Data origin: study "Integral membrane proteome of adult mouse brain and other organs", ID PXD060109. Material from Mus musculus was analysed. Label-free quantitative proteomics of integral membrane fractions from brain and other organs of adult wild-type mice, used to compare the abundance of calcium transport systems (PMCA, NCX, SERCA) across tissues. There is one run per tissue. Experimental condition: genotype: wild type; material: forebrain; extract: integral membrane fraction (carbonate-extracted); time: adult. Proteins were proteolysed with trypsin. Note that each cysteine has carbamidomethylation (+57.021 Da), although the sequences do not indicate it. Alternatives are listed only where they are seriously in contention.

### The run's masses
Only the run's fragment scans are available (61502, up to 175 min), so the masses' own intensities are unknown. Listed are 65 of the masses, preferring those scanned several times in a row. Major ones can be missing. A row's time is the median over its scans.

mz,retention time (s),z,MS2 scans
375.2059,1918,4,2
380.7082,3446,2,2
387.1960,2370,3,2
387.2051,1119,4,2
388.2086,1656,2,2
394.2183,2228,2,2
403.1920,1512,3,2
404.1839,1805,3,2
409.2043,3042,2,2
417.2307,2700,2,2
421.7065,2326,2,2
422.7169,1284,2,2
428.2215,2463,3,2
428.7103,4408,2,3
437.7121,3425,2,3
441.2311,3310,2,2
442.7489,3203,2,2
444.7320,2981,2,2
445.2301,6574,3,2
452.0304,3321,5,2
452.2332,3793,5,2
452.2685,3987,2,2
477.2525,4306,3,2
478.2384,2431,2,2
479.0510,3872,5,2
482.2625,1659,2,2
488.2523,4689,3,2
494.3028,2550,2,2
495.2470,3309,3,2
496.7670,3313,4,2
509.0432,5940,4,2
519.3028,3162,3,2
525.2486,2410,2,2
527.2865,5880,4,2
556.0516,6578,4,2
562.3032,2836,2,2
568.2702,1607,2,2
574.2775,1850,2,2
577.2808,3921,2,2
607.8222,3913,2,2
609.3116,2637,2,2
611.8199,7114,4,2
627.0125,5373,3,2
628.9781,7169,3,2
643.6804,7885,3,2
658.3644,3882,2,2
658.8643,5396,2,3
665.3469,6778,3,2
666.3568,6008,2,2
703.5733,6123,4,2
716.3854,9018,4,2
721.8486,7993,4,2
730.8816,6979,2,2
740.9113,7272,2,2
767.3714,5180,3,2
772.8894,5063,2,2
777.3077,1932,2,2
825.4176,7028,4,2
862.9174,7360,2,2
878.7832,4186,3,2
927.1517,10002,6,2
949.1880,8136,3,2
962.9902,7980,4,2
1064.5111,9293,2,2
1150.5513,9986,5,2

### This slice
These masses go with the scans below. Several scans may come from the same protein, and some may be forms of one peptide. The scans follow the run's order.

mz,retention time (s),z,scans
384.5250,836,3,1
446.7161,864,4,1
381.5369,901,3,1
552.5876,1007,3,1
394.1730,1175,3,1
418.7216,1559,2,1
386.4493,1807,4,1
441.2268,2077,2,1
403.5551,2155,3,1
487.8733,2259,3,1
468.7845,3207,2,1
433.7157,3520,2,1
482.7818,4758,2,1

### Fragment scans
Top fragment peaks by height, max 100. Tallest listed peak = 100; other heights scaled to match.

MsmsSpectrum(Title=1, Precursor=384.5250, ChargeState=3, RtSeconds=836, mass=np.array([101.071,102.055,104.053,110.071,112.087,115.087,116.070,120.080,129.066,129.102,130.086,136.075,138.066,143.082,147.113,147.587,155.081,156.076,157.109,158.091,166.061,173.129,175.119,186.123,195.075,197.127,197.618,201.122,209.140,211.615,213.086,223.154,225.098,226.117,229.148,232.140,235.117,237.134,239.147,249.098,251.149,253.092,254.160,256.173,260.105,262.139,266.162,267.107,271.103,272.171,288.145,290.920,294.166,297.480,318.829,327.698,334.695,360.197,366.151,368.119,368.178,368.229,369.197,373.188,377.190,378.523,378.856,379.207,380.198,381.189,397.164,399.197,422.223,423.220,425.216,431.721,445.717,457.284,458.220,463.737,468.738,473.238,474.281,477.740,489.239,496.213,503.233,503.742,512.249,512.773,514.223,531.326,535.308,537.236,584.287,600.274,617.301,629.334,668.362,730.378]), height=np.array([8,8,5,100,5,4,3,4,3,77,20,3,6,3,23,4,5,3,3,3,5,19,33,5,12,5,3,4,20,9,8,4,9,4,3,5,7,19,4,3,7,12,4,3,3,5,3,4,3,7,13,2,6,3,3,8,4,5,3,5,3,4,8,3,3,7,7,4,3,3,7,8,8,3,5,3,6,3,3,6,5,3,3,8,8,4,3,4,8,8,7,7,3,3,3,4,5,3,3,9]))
Possible identities:
* HVCLKDHDK [99%]
Source protein: Threonine synthase-like 1 (Thnsl1, Q8BH55)
Fragment assignments: imm H (110.071) | y1-H2O (129.102) | y1 (147.113) | y1-NH3 (130.086) | a2 (209.140) | b2 (237.134) | y3 (399.197) | y6-H2O^2+ (369.197) | parent-H2O^3+ isotope (378.856) | b3 (397.164) | y4 (514.223) | parent-H2O^3+ (378.523) | b7^2+ (445.717) | int(DHD) (368.119) | y2 (262.139) | y4-H2O (496.213) | y7^2+ (458.220) | b8^2+ (503.233) | int(VCL) (373.188) | y3-H2O (381.189) | b6^2+ (377.190)

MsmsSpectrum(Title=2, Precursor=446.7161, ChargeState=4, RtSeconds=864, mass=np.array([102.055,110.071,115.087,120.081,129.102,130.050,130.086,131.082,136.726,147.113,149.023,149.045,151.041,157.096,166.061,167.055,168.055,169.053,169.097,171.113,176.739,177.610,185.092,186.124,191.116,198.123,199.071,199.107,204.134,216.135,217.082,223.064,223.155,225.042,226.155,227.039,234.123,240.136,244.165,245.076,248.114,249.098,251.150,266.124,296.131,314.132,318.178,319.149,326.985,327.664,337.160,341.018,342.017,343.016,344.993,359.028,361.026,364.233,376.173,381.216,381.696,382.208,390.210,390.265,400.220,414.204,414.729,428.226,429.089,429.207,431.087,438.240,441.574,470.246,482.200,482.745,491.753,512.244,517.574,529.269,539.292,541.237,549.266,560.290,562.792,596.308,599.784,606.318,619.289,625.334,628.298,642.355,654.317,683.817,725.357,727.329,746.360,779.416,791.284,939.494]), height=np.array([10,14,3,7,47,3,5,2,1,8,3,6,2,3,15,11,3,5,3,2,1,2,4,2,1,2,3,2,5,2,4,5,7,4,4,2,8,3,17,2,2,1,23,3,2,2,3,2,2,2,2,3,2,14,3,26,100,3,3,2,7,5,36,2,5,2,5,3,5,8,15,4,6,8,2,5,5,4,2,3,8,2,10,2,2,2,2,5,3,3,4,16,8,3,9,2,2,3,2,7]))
Possible identities:
* KSPSEGTDEKAN(deam)GTHPK [99%]
Source protein: PH and SEC7 domain-containing protein 3 (Psd3, Q2PFD7)
Fragment assignments: y1-H2O (129.102) | y2 (244.165) | imm H (110.071) | imm E (102.055) | y10^2+ (549.266) | y7 (725.357) | y1 (147.113) | y5 (539.292) | y6 (654.317) | b4 (400.220) | y9^2+ (491.753) | y1-NH3 (130.086) | y9-H2O^2+ (482.745) | b4-H2O (382.208) | b5-NH3 (512.244) | y2-H2O (226.155) | y12^2+ (628.298) | b5 (529.269) | y13-H2O^2+ (683.817) | y12-H2O^2+ (619.289) | b3^2+ (157.096) | b2-H2O (198.123) | b2 (216.135) | y11^2+ (599.784) | b2-NH3 (199.107) | y14-H2O^2+ (727.329) | y6^2+ (327.664) | int(PSE) (314.132) | y6-NH3^2+ (319.149) | y3^2+ (191.116)

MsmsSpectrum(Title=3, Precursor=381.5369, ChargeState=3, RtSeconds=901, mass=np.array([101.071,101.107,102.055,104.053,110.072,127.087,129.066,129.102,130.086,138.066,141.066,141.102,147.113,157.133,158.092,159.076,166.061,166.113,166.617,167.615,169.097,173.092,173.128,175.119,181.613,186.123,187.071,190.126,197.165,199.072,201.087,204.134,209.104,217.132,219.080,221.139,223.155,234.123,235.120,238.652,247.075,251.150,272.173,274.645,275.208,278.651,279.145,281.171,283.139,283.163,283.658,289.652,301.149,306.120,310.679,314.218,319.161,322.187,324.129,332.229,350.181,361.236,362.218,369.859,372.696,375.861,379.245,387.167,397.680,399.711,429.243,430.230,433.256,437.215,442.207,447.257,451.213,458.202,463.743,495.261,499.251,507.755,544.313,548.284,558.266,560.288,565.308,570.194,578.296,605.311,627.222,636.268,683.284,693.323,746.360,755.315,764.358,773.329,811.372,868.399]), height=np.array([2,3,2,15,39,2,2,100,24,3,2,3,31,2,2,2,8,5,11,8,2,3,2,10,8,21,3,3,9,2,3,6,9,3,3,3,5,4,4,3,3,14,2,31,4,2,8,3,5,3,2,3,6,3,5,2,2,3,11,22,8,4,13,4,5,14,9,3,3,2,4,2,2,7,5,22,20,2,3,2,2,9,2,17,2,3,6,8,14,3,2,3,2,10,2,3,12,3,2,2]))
Possible identities:
* KIHADMDGKK [99%]
Source protein: PH and SEC7 domain-containing protein 3 (Psd3, Q2PFD7)
Fragment assignments: y1-H2O (129.102) | imm H (110.072) | y1 (147.113) | b5-NH3^2+ (274.645) | y1-NH3 (130.086) | y4 (447.257) | y3 (332.229) | int(GK) (186.123) | y8^2+ (451.213) | b5-NH3 (548.284) | imm M (104.053) | int(IH) (251.150) | y5 (578.296) | parent-NH3^3+ (375.861) | b3-NH3 (362.218) | y7 (764.358) | int(HAD) (324.129) | y3^2+ (166.617) | y6 (693.323) | y9^2+ (507.755) | int(HA) (209.104) | b3 (379.245) | b3-NH3^2+ (181.613) | int(IHAD) (437.215) | int(DGK) (301.149) | b5 (565.308) | int(IH-CO) (223.155) | y8-H2O^2+ (442.207) | y2 (275.208) | b3-H2O (361.236) | y4-H2O (429.243) | int(DM) (247.075) | int(DM-CO) (219.080) | b7-NH3^2+ (397.680) | int(IHA) (322.187) | y5-H2O (560.288) | b3^2+ (190.126) | int(AD) (187.071) | a1 (101.107) | b4-NH3^2+ (217.132) | y5^2+ (289.652) | b4-NH3 (433.256) | b8 (868.399) | y3-H2O (314.218) | y4-NH3 (430.230) | int(AD-CO) (159.076) | b7 (811.372)

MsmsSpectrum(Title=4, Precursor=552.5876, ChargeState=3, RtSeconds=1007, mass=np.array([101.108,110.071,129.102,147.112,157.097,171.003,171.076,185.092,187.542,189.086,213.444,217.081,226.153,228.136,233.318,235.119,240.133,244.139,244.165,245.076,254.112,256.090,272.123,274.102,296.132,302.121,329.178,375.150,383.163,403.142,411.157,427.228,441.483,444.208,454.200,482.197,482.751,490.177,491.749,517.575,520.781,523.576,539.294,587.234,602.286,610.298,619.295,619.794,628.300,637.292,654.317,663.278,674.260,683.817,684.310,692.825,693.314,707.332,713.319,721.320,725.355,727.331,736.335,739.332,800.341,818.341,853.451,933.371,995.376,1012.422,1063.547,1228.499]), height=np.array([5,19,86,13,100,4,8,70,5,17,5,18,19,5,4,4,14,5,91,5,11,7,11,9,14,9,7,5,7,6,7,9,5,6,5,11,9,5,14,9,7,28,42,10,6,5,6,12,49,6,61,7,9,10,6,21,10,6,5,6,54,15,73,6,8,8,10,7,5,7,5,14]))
Compared with scan 2, this peptide measures about 128.09 Da lighter. The peaks in common include scan 2's y1, y2, y5, y6, y7, y9^2+ and y12^2+. Shifted by that mass: scan 2's b4 to 272.123 (b3 here).
Possible identities:
* SPSEGTDEKAN(deam)GTHPK [98%]
Source protein: PH and SEC7 domain-containing protein 3 (Psd3, Q2PFD7)
Fragment assignments: a2 (157.097) | y2 (244.165) | y1-H2O (129.102) | y14^2+ (736.335) | b2 (185.092) | y6 (654.317) | y7 (725.355) | y12^2+ (628.300) | y5 (539.294) | y15^3+ (523.576) | y13^2+ (692.825) | y2-H2O (226.153) | imm H (110.071) | int(SE) (217.081) | int(SE-CO) (189.086) | y14-H2O^2+ (727.331) | y9^2+ (491.749) | y1 (147.112) | b3-H2O (254.112) | b3 (272.123) | y13-H2O^2+ (683.817) | y8 (853.451) | b7 (674.260) | y8^2+ (427.228) | int(SEG) (274.102) | y9-H2O^2+ (482.751) | int(SEG-H2O) (256.090) | y6-NH3 (637.292) | int(EGTD) (403.142) | int(DEKA) (444.208) | y12-H2O^2+ (619.295) | y13-NH3^2+ (684.310) | imm K (101.108) | int(SEGT) (375.150) | int(DE) (245.076) | int(HP) (235.119)

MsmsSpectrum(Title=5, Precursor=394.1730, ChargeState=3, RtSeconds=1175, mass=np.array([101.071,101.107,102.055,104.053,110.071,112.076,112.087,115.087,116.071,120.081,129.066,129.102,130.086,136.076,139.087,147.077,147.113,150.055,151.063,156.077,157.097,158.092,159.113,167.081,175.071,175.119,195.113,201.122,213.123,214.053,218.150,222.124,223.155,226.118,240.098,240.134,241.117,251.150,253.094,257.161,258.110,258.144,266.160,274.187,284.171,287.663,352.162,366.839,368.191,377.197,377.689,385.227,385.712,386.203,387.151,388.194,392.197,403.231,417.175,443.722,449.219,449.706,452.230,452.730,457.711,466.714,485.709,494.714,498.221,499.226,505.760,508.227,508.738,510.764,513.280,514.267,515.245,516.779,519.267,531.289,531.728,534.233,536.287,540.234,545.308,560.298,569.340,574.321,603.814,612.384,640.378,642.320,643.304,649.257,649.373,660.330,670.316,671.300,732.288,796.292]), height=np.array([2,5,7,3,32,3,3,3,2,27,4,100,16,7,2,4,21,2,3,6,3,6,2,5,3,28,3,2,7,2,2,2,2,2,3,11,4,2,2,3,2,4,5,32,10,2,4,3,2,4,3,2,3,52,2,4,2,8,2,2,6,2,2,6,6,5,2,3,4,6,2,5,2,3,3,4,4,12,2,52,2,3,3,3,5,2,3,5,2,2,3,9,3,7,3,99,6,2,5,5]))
Possible identities: not identified

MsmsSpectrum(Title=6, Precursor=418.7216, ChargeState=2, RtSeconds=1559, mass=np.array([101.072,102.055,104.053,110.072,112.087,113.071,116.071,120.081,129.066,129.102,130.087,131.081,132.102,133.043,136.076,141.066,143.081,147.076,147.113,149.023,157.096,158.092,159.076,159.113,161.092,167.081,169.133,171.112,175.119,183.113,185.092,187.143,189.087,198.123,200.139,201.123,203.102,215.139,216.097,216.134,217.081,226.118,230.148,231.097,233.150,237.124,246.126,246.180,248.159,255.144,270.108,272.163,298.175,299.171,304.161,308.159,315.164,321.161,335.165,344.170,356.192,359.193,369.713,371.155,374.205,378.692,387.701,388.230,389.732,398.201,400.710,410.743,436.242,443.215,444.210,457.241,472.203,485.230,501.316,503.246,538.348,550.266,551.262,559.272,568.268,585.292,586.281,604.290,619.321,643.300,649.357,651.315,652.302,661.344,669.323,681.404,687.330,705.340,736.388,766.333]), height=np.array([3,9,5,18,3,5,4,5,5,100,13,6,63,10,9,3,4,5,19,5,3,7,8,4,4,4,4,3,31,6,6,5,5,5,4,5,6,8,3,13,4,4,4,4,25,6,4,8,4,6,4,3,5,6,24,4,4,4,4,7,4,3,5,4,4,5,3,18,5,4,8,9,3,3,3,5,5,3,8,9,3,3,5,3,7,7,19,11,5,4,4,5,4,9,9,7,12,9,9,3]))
Possible identities:
* SKGTETTL [98%]
Source protein: Anion exchange protein (Slc4a4, E9Q8N8)
Fragment assignments: y1 (132.102) | y2 (233.150) | b6-H2O (586.281) | b2 (216.134) | b7-H2O (687.330) | b6 (604.290) | b5 (503.246) | imm E (102.055) | b7 (705.340) | y2-H2O (215.139) | b7-H2O^2+ (344.170) | b3-H2O (255.144) | b2-H2O (198.123) | b4 (374.205) | b4-H2O (356.192) | b5-H2O (485.230)

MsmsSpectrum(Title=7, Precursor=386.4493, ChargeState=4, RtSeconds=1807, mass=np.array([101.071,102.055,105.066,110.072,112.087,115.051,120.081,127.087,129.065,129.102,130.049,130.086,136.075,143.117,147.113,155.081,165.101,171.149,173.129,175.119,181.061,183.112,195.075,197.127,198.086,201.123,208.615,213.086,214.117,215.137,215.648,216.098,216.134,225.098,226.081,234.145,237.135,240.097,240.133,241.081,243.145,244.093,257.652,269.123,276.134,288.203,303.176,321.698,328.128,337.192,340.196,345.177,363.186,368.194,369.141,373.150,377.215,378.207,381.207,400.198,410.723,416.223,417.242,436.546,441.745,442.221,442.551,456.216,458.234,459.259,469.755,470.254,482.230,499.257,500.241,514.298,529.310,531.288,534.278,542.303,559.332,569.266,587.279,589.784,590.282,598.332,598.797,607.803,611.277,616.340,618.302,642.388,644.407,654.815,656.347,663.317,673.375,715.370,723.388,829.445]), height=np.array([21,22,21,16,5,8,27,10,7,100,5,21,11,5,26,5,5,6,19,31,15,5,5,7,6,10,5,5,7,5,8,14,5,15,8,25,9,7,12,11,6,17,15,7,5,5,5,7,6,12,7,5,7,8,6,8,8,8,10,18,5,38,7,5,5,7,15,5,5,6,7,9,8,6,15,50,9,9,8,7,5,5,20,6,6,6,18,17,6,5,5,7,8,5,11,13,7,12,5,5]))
Possible identities:
* LSQEEQLKSHESK [99%]
Source protein: PH and SEC7 domain-containing protein 3 (Psd3, Q2PFD7)
Fragment assignments: y1-H2O (129.102) | y1 (147.113) | y2 (234.145) | imm E (102.055) | y1-NH3 (130.086) | imm Q (101.071) | y5 (587.279) | a2 (173.129) | y10-H2O^2+ (598.797) | y10^2+ (607.803) | imm H (110.072) | y4 (500.241) | y11-NH3^2+ (663.317) | y6 (715.370) | b2 (201.123) | y8-NH3^2+ (470.254) | y9-H2O^2+ (534.278) | y4-H2O (482.230) | b8-H2O^2+ (469.755) | y3 (363.186) | y3-H2O (345.177) | y2-H2O (216.134) | b2-H2O (183.112)

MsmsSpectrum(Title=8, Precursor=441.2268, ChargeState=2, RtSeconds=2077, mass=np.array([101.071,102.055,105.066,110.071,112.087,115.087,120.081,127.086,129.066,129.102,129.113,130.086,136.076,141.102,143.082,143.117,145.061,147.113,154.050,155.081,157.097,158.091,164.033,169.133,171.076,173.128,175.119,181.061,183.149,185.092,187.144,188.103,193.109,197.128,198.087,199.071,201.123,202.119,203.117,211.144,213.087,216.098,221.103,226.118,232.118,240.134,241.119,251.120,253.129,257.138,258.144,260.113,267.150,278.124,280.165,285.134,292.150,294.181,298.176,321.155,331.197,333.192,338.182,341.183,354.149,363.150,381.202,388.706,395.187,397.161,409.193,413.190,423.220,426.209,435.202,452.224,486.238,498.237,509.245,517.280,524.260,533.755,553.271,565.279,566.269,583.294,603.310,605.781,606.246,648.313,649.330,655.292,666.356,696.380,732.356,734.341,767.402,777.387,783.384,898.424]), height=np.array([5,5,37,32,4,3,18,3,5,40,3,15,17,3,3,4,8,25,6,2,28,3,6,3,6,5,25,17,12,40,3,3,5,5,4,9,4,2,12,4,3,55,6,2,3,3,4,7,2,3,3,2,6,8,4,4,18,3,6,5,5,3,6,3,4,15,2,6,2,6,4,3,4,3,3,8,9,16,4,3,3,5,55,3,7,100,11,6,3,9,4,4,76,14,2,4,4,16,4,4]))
Possible identities:
* SQITNYR [90%]
Source protein: PH and SEC7 domain-containing protein 3 (Psd3, Q2PFD7)
Fragment assignments: y5 (666.356) | y4 (553.271) | b2 (216.098) | y1 (175.119) | imm Y (136.076) | y6-NH3 (777.387) | b2-NH3 (199.071) | y3 (452.224) | y2 (338.182) | y6-H2O^2+ (388.706) | imm Q (101.071) | y2-NH3 (321.155) | imm R-NH3 (112.087) | b2-H2O (198.087) | y5-NH3 (649.330) | a2 (188.103) | y1-NH3 (158.091) | y3-NH3 (435.202) | imm R (129.113)

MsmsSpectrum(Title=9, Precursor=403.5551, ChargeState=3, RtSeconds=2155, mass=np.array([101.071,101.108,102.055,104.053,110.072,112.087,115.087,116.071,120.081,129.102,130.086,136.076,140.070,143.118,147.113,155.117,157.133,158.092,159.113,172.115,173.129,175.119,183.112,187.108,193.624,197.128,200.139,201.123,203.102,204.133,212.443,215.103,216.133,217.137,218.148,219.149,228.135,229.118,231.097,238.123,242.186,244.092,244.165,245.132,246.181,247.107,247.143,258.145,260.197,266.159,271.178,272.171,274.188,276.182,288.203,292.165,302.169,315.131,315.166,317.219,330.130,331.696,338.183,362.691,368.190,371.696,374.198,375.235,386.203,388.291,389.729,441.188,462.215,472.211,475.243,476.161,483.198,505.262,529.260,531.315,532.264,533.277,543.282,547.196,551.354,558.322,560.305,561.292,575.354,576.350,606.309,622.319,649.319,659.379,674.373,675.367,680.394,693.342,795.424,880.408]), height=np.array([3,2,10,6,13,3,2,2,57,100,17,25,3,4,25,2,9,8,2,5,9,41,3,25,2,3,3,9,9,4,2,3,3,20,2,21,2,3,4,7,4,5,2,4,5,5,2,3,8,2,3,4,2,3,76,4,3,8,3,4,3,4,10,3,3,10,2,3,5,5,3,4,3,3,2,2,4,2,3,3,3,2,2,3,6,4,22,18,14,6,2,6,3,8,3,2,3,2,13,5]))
Possible identities:
* AKDVDEYKLK [99%]
Source protein: PH and SEC7 domain-containing protein 3 (Psd3, Q2PFD7)
Fragment assignments: y1-H2O (129.102) | y1 (147.113) | imm Y (136.076) | y9-H2O^2+ (560.305) | y1-NH3 (130.086) | y6 (795.424) | imm E (102.055) | y2 (260.197) | y4 (551.354) | y3 (388.291) | y5-H2O^2+ (331.696) | y2-H2O (242.186) | b2 (200.139) | y5 (680.394) | b5 (529.260) | b2-NH3 (183.112) | b3 (315.166) | y4^2+ (276.182) | imm K (101.108) | y8^2+ (505.262)

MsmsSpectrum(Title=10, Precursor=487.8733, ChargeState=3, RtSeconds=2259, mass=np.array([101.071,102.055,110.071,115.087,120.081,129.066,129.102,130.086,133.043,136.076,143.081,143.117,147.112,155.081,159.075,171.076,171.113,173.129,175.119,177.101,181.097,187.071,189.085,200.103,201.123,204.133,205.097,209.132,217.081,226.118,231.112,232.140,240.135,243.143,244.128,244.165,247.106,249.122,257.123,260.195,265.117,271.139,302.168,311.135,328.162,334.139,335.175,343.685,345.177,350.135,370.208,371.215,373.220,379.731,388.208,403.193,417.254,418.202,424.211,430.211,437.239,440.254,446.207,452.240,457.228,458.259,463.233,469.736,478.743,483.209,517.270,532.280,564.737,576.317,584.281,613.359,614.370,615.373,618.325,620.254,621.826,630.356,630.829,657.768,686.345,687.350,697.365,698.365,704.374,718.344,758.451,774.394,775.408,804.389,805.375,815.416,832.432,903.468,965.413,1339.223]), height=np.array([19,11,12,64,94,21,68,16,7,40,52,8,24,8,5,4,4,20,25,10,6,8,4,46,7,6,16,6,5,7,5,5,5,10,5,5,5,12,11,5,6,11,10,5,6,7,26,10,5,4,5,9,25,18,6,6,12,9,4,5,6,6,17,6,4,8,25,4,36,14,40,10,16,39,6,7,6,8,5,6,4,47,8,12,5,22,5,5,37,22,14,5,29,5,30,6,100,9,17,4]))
Possible identities:
* FGEYCSGEDGKGR [99%]
Source protein: Uncharacterized protein KIAA0513 (Kiaa0513, Q8R0A7)
Fragment assignments: imm F (120.081) | imm Y (136.076) | y8 (805.375) | y1 (175.119) | y7 (718.344) | y9 (965.413) | b2 (205.097) | y10^2+ (564.737) | y9^2+ (483.209) | y4 (417.254) | y12^2+ (657.768) | imm E (102.055) | y5 (532.280) | int(GKG) (243.143) | a2 (177.101) | imm C(cam) (133.043) | b3 (334.139) | y11-H2O^2+ (620.254) | y8^2+ (403.193) | y4^2+ (209.132) | y2 (232.140) | int(GEY) (350.135)

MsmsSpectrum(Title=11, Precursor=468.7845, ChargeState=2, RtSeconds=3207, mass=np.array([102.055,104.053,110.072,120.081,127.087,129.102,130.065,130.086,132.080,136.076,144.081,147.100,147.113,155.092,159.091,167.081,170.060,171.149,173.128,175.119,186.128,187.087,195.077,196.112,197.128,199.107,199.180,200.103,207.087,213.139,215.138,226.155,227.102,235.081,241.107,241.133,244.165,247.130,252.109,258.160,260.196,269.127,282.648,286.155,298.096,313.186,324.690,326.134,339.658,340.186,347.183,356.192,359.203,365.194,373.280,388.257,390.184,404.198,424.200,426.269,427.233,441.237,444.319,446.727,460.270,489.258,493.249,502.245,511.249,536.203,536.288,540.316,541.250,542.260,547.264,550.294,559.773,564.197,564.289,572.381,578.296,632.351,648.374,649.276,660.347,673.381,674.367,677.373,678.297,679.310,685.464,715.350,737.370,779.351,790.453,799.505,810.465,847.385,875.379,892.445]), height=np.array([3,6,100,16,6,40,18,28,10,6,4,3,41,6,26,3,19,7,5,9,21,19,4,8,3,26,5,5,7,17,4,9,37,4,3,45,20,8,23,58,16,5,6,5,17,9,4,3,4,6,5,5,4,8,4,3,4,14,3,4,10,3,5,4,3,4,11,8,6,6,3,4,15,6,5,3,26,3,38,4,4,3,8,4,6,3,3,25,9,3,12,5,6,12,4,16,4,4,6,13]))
Possible identities:
* HNIQALLK [99%]
Source protein: cAMP-dependent protein kinase type I-alpha regulatory subunit (Prkar1a, Q9DBC7)
Fragment assignments: imm H (110.072) | y1 (147.113) | y1-H2O (129.102) | b5 (564.289) | y1-NH3 (130.086) | b6 (677.373) | b2 (252.109) | y7 (799.505) | y2 (260.196) | y6 (685.464) | b4 (493.249) | int(NIQA) (427.233) | int(IQA) (313.186) | b4^2+ (247.130) | b3 (365.194) | b6-NH3 (660.347) | b5^2+ (282.648) | int(NIQ) (356.192) | b3-H2O (347.183) | b5-NH3 (547.264) | y4 (444.319) | b7 (790.453) | y3 (373.280) | y5 (572.381) | b2-NH3 (235.081) | int(IQAL) (426.269) | parent-NH3^2+ (460.270)

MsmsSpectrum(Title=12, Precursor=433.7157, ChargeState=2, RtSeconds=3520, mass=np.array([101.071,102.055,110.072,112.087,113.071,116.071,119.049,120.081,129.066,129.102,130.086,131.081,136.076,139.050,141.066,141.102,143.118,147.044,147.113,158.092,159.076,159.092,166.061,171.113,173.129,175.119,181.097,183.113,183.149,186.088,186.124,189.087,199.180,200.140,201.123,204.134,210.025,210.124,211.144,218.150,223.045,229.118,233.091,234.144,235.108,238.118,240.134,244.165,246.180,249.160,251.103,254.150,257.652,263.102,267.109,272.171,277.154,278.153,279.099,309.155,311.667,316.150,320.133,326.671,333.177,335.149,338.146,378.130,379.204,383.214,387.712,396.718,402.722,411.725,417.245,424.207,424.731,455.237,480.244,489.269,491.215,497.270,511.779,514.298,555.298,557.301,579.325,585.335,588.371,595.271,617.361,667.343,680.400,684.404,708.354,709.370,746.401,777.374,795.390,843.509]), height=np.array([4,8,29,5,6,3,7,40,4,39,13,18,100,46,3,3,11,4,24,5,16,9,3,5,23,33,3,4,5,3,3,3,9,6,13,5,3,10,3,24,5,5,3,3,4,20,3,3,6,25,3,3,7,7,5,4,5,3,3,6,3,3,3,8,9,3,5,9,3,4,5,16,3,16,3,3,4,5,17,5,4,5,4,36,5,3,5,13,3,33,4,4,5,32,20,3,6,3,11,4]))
Possible identities:
* ASLDFDAK [99%]
Source protein: PH and SEC7 domain-containing protein 3 (Psd3, Q2PFD7)
Fragment assignments: imm F (120.081) | y1-H2O (129.102) | y5 (595.271) | y2 (218.150) | y1 (147.113) | y6 (708.354) | a2 (131.081) | y4 (480.244) | b2 (159.076) | y1-NH3 (130.086) | y2-NH3 (201.123) | y7 (795.390) | int(DFD) (378.130) | y3 (333.177) | y2-H2O (200.140) | int(LDFD) (491.215) | y7-H2O (777.374) | a3 (244.165) | b2-H2O (141.066) | b3-H2O (254.150) | y3-NH3 (316.150)

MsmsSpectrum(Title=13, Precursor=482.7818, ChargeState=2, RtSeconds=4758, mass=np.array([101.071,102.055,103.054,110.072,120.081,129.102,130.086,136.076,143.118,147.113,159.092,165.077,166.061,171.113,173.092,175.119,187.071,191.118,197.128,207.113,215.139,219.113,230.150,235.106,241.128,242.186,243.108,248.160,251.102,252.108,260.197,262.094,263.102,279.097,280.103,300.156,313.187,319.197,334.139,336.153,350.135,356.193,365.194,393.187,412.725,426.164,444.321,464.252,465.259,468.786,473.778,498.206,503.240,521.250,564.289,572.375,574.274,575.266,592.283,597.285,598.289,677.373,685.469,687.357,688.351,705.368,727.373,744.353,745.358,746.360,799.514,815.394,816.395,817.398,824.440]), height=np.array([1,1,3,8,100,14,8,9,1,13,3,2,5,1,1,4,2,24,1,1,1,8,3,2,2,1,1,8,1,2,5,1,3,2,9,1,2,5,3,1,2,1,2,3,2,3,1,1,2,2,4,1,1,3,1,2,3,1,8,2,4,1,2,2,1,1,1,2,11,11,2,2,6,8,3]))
Compared with scan 11, the neutral mass is about 27.99 Da heavier. Recurring here: scan 11's y1, y2, y4, y5, y6 and y7. Shifted by that mass: scan 11's b2 to 280.103, b3 to 393.187, b4 to 521.250, b5 to 592.283, b6 to 705.368.
Possible identities:
* (fo)-HNIQALLK [90%]
Source protein: cAMP-dependent protein kinase type I-alpha regulatory subunit (Prkar1a, Q9DBC7)
Fragment assignments: y1-H2O (129.102) | y1 (147.113) | b2 (280.103) | imm H (110.072) | b5 (592.283) | y1-NH3 (130.086) | b1 (166.061) | y2 (260.197) | parent-H2O^2+ (473.778) | b5-H2O (574.274) | b3 (393.187) | b4 (521.250) | y7 (799.514) | y6 (685.469) | b6-H2O (687.357) | a2 (252.108) | y5 (572.375) | a3 (365.194) | int(IQA) (313.187) | b6 (705.368) | y4 (444.321) | y2-H2O (242.186) | a5 (564.289) | imm Q (101.071) | int(NIQ) (356.193) | b4-H2O (503.240) | a6 (677.373) | b2-H2O (262.094)

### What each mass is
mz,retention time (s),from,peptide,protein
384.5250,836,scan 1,HVCLKDHDK,Thnsl1
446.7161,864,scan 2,KSPSEGTDEKAN(deam)GTHPK,Psd3
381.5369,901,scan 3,KIHADMDGKK,Psd3
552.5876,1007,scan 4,SPSEGTDEKAN(deam)GTHPK,Psd3
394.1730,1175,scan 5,unassigned,-
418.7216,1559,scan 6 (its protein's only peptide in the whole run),SKGTETTL,Slc4a4 (rests on one peptide)
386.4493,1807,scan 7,LSQEEQLKSHESK,Psd3
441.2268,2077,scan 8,SQITNYR,Psd3
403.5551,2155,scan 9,AKDVDEYKLK,Psd3
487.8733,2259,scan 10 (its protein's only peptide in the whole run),FGEYCSGEDGKGR,Kiaa0513 (rests on one peptide)
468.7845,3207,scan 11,HNIQALLK,Prkar1a
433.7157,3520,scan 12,ASLDFDAK,Psd3
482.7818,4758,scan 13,(fo)-HNIQALLK,Prkar1a

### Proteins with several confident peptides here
- Scans 2, 3, 4, 7, 8, 9 and 12: 7 peptides of PH and SEC7 domain-containing protein 3 (Psd3, Q2PFD7). These scans cover residues 75-82, 224-230, 736-752, 784-793, 916-928 and 950-959 of its 1037 residues.